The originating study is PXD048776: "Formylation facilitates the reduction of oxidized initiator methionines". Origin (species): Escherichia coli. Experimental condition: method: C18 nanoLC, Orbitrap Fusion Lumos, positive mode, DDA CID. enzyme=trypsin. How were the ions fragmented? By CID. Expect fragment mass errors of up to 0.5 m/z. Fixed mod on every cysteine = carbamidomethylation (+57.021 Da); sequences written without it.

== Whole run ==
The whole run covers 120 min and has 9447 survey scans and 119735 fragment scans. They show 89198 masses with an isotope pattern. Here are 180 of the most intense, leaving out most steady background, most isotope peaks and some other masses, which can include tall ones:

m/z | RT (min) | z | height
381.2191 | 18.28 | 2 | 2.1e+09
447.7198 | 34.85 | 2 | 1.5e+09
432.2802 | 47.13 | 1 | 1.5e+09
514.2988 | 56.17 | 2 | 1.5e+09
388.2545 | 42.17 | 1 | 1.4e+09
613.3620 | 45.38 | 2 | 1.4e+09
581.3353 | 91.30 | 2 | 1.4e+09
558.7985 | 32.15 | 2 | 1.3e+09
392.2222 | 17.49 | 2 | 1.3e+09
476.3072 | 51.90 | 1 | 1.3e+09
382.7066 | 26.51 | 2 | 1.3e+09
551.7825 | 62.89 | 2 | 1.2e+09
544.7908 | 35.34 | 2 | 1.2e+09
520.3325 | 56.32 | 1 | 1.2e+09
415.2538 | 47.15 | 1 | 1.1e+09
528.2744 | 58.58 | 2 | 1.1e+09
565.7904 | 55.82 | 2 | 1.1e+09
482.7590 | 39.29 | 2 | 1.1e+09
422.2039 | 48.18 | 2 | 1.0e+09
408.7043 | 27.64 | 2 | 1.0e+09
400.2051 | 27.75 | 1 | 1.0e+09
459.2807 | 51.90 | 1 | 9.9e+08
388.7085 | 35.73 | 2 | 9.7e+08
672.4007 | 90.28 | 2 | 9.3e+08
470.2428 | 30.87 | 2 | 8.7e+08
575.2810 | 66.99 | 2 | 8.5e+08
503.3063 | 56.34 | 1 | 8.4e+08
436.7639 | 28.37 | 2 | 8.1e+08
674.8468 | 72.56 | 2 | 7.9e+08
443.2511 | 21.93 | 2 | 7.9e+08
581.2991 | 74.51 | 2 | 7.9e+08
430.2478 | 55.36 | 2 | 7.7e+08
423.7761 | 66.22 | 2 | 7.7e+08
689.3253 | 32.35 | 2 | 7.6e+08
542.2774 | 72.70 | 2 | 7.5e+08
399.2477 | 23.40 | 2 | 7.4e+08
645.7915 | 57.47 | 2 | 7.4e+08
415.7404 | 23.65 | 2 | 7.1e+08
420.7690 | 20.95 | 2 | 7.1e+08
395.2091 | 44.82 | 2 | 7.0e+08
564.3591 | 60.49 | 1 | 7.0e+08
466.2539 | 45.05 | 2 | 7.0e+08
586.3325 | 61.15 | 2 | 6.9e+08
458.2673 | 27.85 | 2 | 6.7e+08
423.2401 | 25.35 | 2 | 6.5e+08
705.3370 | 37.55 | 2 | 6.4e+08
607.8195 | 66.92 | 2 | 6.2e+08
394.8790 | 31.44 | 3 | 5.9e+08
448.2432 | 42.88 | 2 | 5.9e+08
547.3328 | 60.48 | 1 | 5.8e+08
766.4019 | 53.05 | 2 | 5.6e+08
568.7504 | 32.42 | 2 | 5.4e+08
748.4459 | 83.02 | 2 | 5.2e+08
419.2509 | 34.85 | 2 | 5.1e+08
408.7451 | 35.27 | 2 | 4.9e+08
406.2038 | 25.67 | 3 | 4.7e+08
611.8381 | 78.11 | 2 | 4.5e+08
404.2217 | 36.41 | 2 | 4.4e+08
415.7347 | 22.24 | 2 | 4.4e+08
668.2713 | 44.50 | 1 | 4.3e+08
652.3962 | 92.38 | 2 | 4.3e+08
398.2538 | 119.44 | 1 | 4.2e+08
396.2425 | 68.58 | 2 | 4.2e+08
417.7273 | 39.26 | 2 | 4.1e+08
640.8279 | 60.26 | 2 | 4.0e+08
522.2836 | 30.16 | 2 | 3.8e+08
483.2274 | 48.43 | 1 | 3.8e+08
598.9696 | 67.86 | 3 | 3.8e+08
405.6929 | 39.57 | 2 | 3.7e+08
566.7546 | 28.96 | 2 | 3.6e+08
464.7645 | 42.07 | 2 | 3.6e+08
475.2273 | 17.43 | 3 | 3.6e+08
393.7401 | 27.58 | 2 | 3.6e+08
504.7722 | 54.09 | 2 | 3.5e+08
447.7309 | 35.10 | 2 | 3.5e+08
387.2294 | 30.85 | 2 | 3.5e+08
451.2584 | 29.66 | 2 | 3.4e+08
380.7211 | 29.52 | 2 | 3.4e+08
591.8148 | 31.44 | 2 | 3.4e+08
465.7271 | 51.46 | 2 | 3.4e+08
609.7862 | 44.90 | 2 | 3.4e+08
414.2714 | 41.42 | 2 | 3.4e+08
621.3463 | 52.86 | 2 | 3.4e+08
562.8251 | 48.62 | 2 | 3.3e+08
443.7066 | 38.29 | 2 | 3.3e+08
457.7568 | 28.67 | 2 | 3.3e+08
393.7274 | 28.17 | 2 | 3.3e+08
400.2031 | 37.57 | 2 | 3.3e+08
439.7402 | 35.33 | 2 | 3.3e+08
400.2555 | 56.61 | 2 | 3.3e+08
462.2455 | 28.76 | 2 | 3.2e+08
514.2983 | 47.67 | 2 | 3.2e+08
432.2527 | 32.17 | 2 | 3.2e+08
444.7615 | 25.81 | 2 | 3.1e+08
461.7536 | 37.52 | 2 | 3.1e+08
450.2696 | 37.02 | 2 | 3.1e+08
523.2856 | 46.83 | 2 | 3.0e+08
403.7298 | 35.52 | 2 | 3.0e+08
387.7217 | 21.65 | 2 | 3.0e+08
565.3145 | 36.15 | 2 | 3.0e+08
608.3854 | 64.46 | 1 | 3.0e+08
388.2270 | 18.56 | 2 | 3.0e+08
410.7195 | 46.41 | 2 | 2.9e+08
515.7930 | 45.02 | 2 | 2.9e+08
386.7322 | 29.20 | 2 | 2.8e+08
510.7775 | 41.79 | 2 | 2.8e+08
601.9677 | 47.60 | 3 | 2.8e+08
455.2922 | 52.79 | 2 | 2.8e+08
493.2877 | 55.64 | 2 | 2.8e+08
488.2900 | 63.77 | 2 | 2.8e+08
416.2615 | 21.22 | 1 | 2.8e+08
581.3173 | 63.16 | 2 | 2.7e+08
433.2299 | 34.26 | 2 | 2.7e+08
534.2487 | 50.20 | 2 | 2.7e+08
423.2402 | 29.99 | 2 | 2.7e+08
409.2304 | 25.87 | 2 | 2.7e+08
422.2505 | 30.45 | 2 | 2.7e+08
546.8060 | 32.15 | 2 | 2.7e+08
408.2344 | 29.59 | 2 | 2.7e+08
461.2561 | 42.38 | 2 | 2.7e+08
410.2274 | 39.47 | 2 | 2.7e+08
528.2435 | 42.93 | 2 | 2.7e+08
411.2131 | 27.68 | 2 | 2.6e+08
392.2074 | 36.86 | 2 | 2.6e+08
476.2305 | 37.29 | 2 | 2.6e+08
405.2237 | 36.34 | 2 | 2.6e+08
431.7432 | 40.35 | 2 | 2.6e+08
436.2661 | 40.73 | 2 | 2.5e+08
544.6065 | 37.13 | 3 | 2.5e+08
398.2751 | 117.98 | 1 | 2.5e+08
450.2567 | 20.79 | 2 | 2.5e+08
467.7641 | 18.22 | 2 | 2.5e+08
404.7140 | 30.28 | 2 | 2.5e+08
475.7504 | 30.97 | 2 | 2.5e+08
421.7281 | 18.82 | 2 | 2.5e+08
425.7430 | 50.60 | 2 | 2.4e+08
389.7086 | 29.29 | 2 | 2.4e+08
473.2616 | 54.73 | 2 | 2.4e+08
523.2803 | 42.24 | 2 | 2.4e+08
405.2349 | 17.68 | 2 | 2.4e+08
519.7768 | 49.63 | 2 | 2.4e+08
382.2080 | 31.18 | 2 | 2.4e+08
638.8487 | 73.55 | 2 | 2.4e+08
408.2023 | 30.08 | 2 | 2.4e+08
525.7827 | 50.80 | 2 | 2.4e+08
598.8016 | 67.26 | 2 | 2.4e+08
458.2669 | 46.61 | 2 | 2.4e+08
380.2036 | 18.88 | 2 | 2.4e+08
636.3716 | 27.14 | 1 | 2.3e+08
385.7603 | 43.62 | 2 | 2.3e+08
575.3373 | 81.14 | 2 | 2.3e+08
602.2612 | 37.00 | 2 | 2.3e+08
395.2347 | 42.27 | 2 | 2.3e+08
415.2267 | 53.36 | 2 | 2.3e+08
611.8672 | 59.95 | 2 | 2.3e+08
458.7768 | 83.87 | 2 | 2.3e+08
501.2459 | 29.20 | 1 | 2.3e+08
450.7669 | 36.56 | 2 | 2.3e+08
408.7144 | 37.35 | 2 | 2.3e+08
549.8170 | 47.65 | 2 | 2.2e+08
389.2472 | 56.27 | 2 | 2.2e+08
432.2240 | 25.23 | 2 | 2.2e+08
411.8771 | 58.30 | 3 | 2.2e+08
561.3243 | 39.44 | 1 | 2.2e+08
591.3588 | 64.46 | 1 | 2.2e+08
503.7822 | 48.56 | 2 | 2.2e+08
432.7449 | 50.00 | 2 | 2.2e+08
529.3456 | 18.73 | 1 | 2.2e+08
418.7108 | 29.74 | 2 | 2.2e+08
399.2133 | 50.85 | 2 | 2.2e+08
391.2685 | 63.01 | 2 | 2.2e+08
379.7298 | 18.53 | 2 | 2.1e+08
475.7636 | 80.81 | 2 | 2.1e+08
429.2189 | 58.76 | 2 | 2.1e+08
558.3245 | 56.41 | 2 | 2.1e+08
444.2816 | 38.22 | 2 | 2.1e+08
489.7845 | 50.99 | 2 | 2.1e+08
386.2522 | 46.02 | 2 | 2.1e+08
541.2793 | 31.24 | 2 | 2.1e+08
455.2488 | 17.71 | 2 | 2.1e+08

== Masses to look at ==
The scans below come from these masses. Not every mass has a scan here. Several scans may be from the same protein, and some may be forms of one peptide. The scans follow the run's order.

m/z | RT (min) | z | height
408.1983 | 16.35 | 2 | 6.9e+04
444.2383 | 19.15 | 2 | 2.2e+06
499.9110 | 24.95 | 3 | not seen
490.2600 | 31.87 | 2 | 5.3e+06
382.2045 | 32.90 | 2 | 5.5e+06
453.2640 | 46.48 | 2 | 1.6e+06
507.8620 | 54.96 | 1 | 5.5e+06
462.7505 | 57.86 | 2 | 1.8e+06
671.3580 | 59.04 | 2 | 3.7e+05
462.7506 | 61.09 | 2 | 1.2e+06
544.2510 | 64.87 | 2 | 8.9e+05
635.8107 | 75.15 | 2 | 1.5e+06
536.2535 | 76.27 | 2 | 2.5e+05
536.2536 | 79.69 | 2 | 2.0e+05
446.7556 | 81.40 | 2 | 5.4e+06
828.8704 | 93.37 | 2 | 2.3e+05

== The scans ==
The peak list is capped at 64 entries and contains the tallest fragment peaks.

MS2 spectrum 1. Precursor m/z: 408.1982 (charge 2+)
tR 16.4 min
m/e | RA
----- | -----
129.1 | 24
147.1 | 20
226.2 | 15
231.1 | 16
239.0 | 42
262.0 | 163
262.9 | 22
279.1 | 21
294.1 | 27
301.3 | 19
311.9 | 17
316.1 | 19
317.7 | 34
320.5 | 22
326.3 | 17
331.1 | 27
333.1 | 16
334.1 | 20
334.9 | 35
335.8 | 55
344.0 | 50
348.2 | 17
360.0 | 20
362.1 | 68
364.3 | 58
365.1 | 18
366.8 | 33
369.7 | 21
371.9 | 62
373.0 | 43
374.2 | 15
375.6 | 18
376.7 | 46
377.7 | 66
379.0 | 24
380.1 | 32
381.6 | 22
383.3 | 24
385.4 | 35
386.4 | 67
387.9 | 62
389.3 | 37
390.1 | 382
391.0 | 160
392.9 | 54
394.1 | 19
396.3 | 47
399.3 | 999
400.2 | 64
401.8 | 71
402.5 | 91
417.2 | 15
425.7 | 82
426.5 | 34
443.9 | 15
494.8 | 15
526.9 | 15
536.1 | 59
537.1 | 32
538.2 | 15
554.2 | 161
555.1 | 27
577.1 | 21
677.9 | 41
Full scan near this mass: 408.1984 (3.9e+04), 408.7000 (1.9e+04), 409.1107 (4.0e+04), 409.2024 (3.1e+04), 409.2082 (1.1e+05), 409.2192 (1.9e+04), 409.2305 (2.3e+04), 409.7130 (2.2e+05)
Fragment assignments: y2+ = 262.0; y5+ = 577.1; b2+ = 239.0; b5+ = 554.2; b3-H2O+ = 334.1; b5-H2O+ = 536.1; prec-H2O++ = 399.3; b5+ isotope = 555.1
Candidate: HTLSDDK (very likely)

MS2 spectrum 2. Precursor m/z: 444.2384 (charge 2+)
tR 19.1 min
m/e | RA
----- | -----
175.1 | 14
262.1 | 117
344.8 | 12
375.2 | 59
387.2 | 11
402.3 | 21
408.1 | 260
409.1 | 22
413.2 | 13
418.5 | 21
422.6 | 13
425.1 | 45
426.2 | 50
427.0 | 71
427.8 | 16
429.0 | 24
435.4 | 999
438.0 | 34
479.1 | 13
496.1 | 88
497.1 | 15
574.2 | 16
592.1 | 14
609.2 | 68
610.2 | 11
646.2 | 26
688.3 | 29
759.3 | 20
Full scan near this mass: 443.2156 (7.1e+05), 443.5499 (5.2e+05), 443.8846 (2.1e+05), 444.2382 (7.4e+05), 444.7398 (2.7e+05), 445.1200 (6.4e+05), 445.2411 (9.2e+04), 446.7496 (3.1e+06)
Fragment assignments: y2+ = 262.1; y3+ = 375.2; y6+ = 688.3; y7+ = 759.3; b4-NH3+ = 425.1; b5-NH3+ = 496.1; b6-NH3+ = 609.2; prec-H2O++ = 435.4; b5-NH3+ isotope = 497.1; b6-NH3+ isotope = 610.2
Candidate: QANQALSR (near certain)

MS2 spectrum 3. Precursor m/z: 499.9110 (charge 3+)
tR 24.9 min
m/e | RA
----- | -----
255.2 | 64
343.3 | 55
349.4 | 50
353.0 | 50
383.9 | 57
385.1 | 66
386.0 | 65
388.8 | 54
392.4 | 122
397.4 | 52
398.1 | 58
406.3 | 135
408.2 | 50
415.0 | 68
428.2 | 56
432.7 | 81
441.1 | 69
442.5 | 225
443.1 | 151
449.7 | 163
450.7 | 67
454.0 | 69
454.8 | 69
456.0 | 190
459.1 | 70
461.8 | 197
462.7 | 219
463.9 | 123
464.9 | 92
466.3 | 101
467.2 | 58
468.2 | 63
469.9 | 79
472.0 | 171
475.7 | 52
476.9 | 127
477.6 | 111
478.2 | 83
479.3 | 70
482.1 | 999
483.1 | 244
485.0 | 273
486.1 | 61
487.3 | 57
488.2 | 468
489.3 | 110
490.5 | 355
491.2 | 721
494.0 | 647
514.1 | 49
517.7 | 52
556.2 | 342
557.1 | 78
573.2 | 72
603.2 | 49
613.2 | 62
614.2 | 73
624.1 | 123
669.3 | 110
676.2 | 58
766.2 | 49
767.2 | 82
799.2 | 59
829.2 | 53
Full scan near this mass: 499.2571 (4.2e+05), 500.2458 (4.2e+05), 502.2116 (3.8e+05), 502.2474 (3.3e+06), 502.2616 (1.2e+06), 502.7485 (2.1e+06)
Fragment assignments: y3+ = 398.1; y4+ = 485.0; y5+ = 556.2; y6+ = 669.3; y7++ = 392.4; y8++ = 442.5; y10++ = 573.2; y11++ = 624.1; b4+ = 353.0; b6+ = 614.2; b8+ = 829.2; b9++ = 472.0; b5-H2O+ = 482.1; b8-H2O++ = 406.3; b9-H2O++ = 462.7; prec-H2O+++ = 494.0; b5-H2O+ isotope = 483.1; y4+ isotope = 486.1; y5+ isotope = 557.1
Candidate: GGHTFNTNLASHNK (near certain)

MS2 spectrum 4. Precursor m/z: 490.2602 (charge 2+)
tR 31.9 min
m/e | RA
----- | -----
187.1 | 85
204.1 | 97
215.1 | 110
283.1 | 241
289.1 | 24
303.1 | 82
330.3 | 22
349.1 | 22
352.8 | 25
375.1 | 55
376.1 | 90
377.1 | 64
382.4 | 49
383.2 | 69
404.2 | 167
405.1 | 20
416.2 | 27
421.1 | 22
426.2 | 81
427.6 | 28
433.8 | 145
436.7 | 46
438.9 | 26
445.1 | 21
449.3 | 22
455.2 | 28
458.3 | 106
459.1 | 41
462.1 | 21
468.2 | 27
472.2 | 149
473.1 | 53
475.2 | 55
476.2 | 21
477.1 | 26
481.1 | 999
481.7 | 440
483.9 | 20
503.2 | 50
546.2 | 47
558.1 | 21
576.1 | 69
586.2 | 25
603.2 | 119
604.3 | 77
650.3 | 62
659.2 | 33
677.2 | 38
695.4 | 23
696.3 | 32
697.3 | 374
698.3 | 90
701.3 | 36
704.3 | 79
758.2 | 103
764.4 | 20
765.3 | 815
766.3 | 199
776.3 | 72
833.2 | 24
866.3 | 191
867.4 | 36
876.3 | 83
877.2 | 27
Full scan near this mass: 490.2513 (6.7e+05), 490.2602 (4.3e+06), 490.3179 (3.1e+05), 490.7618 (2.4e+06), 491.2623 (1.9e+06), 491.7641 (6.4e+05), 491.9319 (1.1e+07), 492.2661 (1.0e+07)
Fragment assignments: y2+ = 204.1; y3+ = 303.1; y4+ = 404.2; y5+ = 503.2; y6+ = 650.3; y7+ = 765.3; y8+ = 866.3; y8++ = 433.8; b2+ = 215.1; b4+ = 477.1; b5+ = 576.1; b6+ = 677.2; b7+ = 776.3; b8+ = 833.2; b5-H2O+ = 558.1; b6-H2O+ = 659.2; b7-H2O+ = 758.2; a2+ or y2-NH3+ = 187.1; prec-H2O++ = 481.1; y4+ isotope = 405.1; y7+ isotope = 766.3; y8+ isotope = 867.4
Candidate: LTDM[+15.9949]VTVGK (near certain)

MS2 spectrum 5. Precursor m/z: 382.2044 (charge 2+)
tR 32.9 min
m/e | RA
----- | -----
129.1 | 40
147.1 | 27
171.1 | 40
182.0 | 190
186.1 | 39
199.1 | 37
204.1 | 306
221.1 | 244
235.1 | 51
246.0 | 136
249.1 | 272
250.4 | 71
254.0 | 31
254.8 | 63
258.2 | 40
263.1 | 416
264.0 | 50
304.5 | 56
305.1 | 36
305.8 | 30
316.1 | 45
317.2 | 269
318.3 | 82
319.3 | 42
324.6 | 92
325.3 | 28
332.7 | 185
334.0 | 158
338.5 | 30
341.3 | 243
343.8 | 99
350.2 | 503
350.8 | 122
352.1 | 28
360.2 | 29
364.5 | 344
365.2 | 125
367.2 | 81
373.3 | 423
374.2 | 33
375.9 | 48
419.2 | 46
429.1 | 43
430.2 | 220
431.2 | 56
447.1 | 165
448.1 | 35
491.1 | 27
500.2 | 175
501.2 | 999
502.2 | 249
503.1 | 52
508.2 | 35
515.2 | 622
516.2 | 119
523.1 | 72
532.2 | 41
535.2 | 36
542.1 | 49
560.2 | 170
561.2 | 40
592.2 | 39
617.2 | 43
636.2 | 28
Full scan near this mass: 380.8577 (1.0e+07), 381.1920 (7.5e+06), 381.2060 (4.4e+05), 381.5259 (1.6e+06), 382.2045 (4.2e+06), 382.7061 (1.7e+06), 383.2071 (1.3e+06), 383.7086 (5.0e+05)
Fragment assignments: y1+ = 147.1; y2+ = 204.1; y3+ = 317.2; y4+ = 430.2; y5+ = 501.2; y6++ = 324.6; b2+ = 263.1; b3+ = 334.0; b4+ = 447.1; b5+ = 560.2; b6+ = 617.2; b3-H2O+ = 316.1; b4-H2O+ = 429.1; b5-H2O+ = 542.1; a4+ = 419.2; prec-H2O++ = 373.3; y4+ isotope = 431.2; b4+ isotope = 448.1; y5+ isotope = 502.2; b5+ isotope = 561.2
Candidate: DM[+15.9949]ALLGK (near certain)

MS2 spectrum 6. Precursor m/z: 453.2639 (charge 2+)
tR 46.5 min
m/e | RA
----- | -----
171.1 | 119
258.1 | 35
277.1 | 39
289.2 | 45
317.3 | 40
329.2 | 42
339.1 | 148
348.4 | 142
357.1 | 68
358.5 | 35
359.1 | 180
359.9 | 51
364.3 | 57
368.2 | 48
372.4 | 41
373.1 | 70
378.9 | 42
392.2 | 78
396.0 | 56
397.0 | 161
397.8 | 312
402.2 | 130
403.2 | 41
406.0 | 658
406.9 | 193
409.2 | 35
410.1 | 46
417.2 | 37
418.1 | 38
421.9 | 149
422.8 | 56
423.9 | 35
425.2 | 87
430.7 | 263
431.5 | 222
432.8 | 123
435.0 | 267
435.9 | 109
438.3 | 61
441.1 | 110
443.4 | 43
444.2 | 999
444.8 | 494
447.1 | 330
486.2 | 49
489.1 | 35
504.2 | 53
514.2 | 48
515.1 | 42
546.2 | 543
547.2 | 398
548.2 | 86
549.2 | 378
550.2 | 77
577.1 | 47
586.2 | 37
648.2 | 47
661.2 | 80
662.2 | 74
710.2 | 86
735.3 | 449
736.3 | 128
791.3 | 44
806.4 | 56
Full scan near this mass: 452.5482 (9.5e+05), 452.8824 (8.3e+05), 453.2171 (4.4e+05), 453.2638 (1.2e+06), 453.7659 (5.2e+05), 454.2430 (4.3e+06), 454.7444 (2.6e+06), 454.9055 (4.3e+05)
Fragment assignments: y2+ = 289.2; y3+ = 402.2; y4+ = 549.2; y5+ = 648.2; y6+ = 735.3; y7+ = 806.4; b2+ = 171.1; b3+ = 258.1; b4+ = 357.1; b5+ = 504.2; b4-H2O+ = 339.1; b5-H2O+ = 486.2; prec-H2O++ = 444.2; y3+ isotope = 403.2; y4+ isotope = 550.2; y6+ isotope = 736.3
Candidate: VASVFINR (near certain)

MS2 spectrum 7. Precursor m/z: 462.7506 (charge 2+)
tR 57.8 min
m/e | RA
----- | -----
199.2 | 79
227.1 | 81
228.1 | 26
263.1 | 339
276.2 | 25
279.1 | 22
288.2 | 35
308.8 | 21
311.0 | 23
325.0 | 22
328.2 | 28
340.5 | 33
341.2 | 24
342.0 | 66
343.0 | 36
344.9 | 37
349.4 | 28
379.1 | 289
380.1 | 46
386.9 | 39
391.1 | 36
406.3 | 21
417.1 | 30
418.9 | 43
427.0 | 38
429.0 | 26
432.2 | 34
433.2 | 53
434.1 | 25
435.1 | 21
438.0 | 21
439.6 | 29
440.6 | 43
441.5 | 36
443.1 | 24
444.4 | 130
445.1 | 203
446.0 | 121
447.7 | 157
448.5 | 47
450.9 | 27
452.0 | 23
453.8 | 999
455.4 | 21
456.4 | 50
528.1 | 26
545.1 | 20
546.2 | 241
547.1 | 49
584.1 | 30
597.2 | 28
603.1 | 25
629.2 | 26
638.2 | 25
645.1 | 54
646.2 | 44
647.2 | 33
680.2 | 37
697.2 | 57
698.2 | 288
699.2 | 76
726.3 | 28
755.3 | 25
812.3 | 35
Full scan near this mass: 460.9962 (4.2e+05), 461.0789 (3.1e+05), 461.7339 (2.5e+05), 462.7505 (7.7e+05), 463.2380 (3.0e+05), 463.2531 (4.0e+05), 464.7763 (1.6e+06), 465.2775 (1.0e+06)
Fragment assignments: y3+ = 379.1; y4+ = 597.2; y5+ = 698.2; b2+ = 227.1; b3+ = 328.2; b4+ = 546.2; b5+ = 603.1; y5-H2O+ = 680.2; a2+ = 199.2; prec-H2O++ = 453.8; y3+ isotope = 380.1; b4+ isotope = 547.1; y5+ isotope = 699.2
Candidate: LLTW[+31.9898]GFR (very likely)

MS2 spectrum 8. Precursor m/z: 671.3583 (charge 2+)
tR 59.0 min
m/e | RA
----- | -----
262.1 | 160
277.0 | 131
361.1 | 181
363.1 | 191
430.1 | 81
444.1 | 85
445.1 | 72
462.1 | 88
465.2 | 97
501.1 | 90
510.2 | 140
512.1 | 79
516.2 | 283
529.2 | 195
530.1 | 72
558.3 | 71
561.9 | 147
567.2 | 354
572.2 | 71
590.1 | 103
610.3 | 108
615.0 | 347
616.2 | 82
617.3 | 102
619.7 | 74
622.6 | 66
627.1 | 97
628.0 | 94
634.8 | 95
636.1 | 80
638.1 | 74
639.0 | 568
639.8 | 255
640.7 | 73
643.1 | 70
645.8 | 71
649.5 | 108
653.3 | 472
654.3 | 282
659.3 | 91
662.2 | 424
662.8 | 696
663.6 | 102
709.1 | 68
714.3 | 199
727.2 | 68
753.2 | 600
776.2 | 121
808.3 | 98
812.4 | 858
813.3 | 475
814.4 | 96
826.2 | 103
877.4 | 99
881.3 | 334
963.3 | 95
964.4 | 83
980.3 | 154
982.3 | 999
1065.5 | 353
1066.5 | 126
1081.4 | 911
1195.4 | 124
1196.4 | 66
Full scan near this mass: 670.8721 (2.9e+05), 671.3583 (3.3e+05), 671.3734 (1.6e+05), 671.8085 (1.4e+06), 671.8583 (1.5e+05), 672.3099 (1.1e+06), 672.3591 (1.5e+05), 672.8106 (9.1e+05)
Fragment assignments: y5+ = 516.2; y7+ = 714.3; y8+ = 877.4; y9+ = 964.4; y10+ = 1065.5; b2+ = 277.0; b4+ = 465.2; b6+ = 727.2; b7+ = 826.2; b11+ = 1195.4; b6-H2O+ = 709.1; b7-H2O+ = 808.3; prec-H2O++ = 662.2; y10+ isotope = 1066.5; b11+ isotope = 1196.4
Candidate: IM[+31.9898]TSYVVGQALK (very likely)

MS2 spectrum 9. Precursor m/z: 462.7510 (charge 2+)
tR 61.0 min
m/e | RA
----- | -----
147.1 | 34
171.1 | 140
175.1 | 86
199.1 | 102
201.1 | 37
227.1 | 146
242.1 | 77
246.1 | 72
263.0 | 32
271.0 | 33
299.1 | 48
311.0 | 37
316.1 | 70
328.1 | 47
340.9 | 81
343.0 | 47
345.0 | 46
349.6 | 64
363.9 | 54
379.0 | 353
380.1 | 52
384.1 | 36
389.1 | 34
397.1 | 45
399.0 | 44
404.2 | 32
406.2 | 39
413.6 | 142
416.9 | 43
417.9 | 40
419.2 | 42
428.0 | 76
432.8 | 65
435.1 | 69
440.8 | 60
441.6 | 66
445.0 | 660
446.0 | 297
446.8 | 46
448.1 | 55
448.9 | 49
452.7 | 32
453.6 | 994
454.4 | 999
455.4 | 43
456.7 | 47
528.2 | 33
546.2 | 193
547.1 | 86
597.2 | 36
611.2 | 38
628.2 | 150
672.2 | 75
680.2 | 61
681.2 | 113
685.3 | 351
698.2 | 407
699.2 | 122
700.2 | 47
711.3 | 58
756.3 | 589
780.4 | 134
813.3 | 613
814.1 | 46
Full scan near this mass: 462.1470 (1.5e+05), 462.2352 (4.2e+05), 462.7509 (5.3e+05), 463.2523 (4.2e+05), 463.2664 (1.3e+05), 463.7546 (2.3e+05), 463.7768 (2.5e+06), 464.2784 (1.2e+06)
Same precursor as scan 7, but 3 min later. Shared peaks include that scan's b2+, b3+, b4+, y3+, y4+ and y5+.
Fragment assignments: y1+ = 175.1; y3+ = 379.0; y4+ = 597.2; y4++ = 299.1; y5+ = 698.2; y6++ = 406.2; b2+ = 227.1; b3+ = 328.1; b4+ = 546.2; y5-H2O+ = 680.2; y5-NH3+ = 681.2; b4-H2O+ = 528.2; a2+ = 199.1; prec-H2O++ = 453.6; y3+ isotope = 380.1; b4+ isotope = 547.1; y5+ isotope = 699.2
Candidate: LLTW[+31.9898]GFR (very likely)

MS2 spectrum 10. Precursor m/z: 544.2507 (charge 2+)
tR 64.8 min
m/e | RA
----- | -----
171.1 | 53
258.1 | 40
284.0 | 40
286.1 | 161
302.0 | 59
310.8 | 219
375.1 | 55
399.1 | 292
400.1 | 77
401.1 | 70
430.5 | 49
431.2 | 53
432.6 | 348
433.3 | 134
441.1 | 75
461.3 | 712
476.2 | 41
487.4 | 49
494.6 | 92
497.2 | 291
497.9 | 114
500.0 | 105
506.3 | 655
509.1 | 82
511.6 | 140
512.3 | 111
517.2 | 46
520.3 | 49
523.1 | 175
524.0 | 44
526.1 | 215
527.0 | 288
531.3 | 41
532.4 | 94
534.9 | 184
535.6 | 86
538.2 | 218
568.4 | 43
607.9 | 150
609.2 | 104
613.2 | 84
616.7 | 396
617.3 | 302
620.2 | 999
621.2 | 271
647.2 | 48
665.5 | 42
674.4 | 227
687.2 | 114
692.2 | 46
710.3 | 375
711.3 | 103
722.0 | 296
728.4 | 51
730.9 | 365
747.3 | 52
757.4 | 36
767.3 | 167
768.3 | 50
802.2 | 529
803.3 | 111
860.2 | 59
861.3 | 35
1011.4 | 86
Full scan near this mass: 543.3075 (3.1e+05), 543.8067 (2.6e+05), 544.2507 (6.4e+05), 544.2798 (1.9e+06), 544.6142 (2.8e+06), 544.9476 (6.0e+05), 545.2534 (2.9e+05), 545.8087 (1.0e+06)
Fragment assignments: y3+ = 441.1; y5+ = 687.2; y6+ = 802.2; b2+ = 286.1; b5+ = 647.2; a2+ = 258.1; a4+ = 520.3; prec-H2O++ = 535.6; y6+ isotope = 803.3
Candidate: VWDFVM[+15.9949]M[+15.9949]K (very likely)

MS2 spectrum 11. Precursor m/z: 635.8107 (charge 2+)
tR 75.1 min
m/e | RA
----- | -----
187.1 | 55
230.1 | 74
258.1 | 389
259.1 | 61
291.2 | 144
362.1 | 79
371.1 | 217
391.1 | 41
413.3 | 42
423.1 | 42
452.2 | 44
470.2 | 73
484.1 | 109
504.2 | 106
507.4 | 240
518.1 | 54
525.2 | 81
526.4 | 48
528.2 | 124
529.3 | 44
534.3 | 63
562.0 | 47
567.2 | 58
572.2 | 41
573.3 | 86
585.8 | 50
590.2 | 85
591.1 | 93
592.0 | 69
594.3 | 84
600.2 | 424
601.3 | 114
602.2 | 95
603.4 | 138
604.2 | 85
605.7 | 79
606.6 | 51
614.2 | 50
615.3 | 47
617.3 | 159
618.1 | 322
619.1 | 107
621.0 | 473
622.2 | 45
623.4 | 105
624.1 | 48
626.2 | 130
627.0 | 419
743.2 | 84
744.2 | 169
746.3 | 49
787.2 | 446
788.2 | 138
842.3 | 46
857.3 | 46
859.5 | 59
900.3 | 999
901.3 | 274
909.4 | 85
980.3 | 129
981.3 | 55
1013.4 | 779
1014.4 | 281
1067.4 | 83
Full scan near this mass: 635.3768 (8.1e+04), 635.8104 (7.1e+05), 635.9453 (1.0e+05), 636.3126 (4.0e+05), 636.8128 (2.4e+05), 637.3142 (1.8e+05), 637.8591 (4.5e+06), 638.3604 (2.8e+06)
Fragment assignments: y3+ = 291.2; y4+ = 362.1; y5+ = 525.2; y7+ = 787.2; y8+ = 900.3; y9+ = 1013.4; y9++ = 507.4; y10++ = 600.2; b2+ = 258.1; b3+ = 371.1; b4+ = 484.1; b6+ = 746.3; b7+ = 909.4; b8+ = 980.3; b9+ = 1067.4; y2-NH3+ = 187.1; b5-NH3+ = 614.2; a2+ = 230.1; prec-H2O++ = 627.0; y7+ isotope = 788.2; y8+ isotope = 901.3; b8+ isotope = 981.3; y9+ isotope = 1014.4
Candidate: AWILM[+15.9949]DYASGK (near certain)

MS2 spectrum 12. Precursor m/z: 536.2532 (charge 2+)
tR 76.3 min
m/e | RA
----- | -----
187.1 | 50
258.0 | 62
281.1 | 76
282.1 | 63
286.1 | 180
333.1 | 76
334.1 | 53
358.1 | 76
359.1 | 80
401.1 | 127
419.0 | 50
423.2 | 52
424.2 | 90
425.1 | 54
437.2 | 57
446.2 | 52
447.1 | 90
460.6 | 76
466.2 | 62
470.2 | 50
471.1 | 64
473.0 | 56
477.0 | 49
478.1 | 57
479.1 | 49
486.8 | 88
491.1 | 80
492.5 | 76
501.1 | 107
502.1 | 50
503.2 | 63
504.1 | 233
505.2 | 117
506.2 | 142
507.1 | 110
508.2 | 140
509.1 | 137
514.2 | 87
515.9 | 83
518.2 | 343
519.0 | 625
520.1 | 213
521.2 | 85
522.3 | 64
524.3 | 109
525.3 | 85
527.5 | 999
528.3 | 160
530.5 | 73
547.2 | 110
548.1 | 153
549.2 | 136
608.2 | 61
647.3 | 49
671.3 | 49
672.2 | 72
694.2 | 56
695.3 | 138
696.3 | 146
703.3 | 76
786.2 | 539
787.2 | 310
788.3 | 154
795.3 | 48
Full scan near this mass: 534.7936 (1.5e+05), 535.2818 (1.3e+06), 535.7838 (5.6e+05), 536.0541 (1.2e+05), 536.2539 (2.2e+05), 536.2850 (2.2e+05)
Relative to scan 10, the neutral mass is about 16.00 Da lighter. Recurring here: scan 10's b2+ and b5+. Moved by the same mass: scan 10's y3+ to 425.1, y5+ to 671.3, y6+ to 786.2.
Fragment assignments: y3+ = 425.1; y4+ = 524.3; y5+ = 671.3; y6+ = 786.2; y7++ = 486.8; b2+ = 286.1; b3+ = 401.1; b4+ = 548.1; b5+ = 647.3; y4-H2O+ = 506.2; a2+ = 258.0; prec-H2O++ = 527.5; y6+ isotope = 787.2
Candidate: VWDFVMM[+15.9949]K (toss-up); else VWDFVM[+15.9949]MK (toss-up)
The site of the modification is ambiguous.

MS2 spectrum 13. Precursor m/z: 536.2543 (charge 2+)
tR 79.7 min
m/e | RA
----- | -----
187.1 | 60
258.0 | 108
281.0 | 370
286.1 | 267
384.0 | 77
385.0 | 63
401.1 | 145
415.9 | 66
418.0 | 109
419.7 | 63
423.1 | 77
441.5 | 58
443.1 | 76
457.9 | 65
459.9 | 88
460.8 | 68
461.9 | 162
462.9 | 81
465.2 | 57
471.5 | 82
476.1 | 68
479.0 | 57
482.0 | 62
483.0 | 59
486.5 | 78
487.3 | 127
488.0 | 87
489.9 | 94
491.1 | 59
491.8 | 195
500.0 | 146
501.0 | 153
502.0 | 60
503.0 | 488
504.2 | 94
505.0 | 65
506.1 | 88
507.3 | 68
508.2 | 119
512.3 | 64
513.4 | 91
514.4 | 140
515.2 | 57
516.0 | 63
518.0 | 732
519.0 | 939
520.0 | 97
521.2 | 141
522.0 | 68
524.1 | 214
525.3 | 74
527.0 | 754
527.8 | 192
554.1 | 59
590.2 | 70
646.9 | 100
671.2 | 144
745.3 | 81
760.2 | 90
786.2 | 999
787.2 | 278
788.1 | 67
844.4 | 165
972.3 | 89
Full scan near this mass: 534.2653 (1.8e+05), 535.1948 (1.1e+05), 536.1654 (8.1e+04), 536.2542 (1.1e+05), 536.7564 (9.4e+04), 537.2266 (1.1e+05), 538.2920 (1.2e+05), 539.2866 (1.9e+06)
Relative to scan 10, this peptide measures about 15.99 Da lighter. The peaks in common include scan 10's b2+. Shifted by that mass: that scan's y5+ to 671.2, y6+ to 786.2.
Fragment assignments: y4+ = 524.1; y5+ = 671.2; y6+ = 786.2; y7+ = 972.3; b2+ = 286.1; b3+ = 401.1; b6-H2O+ = 760.2; a2+ = 258.0; prec-H2O++ = 527.0; y6+ isotope = 787.2
Candidate: VWDFVMM[+15.9949]K (toss-up); else VWDFVM[+15.9949]MK (toss-up)
The site of the modification is ambiguous.

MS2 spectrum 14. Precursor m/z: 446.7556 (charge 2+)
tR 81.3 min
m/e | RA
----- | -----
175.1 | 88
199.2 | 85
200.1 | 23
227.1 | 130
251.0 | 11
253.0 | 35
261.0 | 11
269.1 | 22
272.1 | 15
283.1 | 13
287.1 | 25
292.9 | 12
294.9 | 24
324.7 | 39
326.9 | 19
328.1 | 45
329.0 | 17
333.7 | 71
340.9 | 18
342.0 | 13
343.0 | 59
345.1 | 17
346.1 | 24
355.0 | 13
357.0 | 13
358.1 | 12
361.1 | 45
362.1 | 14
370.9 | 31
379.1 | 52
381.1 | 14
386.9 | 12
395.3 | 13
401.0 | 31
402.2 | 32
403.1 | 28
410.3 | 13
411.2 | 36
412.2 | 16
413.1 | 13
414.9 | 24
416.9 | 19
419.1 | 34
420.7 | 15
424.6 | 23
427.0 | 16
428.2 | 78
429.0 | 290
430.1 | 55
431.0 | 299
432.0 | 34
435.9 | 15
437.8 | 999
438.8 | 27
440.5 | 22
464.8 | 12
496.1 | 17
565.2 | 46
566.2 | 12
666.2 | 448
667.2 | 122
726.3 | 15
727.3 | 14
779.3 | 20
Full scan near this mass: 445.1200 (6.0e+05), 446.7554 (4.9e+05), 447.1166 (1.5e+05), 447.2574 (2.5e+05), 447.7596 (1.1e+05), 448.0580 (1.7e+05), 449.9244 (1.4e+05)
Relative to scan 7, the neutral mass is about 31.99 Da lighter. The peaks in common include that scan's b2+, b3+ and y3+. Moved by the same mass: scan 7's y4+ to 565.2, y5+ to 666.2.
Fragment assignments: y1+ = 175.1; y3+ = 379.1; y4+ = 565.2; y5+ = 666.2; y5++ = 333.7; b2+ = 227.1; b3+ = 328.1; y3-H2O+ = 361.1; a2+ = 199.2; prec-H2O++ = 437.8; y3-H2O+ isotope = 362.1; y4+ isotope = 566.2; y5+ isotope = 667.2
Candidate: LLTWGFR (very likely)

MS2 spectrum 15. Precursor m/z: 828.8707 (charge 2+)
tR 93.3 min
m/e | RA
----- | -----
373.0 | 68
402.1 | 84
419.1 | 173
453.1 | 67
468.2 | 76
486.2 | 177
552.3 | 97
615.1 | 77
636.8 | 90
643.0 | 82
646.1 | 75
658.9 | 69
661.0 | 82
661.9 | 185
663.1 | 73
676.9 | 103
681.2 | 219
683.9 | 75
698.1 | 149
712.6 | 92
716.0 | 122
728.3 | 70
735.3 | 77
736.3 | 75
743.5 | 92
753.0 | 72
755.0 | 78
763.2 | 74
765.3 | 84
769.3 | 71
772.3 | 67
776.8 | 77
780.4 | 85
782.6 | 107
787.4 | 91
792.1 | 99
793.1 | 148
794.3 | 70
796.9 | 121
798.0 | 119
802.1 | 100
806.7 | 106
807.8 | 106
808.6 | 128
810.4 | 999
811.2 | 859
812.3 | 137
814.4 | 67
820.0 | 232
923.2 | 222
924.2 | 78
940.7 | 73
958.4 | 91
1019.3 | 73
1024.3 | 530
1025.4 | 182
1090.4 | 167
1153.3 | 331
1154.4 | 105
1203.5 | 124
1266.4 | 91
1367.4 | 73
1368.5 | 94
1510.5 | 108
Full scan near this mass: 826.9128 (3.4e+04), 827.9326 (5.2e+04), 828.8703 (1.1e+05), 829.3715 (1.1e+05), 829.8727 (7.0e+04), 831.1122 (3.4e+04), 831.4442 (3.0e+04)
Fragment assignments: y5+ = 681.2; y6+ = 810.4; y7+ = 923.2; y8+ = 1024.3; y9+ = 1153.3; y10+ = 1266.4; y11+ = 1367.4; b12+ = 1510.5; y6-H2O+ = 792.1; y7-H2O++ = 453.1; b3-H2O+ = 373.0; b4-H2O+ = 486.2; b5-H2O+ = 615.1; prec-H2O++ = 820.0; y7+ isotope = 924.2; y8+ isotope = 1025.4; y9+ isotope = 1154.4
Candidate: ECTLETLEEM[+31.9898]LEK (very likely)

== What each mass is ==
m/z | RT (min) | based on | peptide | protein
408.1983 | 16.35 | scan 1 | HTLSDDK | mltG
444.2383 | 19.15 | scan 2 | QANQALSR | ispA
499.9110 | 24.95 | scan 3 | GGHTFNTNLASHNK | mltG
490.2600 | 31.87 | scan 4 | LTDM[+15.9949]VTVGK | dacC
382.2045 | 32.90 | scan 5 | DM[+15.9949]ALLGK | dacC
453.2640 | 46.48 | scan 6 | VASVFINR | mltG
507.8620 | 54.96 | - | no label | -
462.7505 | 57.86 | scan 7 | LLTW[+31.9898]GFR | dacC (or a close relative)
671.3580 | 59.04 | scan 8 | IM[+31.9898]TSYVVGQALK | dacC
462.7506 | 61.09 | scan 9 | LLTW[+31.9898]GFR | dacC (or a close relative)
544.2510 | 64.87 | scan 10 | VWDFVM[+15.9949]M[+15.9949]K | dacC
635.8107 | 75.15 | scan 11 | AWILM[+15.9949]DYASGK | dacC
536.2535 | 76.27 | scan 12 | VWDFVMM[+15.9949]K (site uncertain) | dacC
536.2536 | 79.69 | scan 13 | VWDFVMM[+15.9949]K (site uncertain) | dacC
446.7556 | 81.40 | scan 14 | LLTWGFR | dacC (or a close relative)
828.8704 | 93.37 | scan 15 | ECTLETLEEM[+31.9898]LEK | hns

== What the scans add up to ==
- Scans 1, 3 and 6: 3 peptides of Endolytic murein transglycosylase (mltG, P28306). These scans cover residues 135-141, 228-235 and 312-325 of its 340 residues.
- Scans 4, 5, 7, 8, 9, 10, 11, 12, 13 and 14: 6 peptides of D-alanyl-D-alanine carboxypeptidase DacC (dacC, P08506). These scans cover residues 41-51, 70-81, 87-95, 186-192, 277-283 and 383-390 of its 400 residues. 1 of the peptides could also come from a close relative.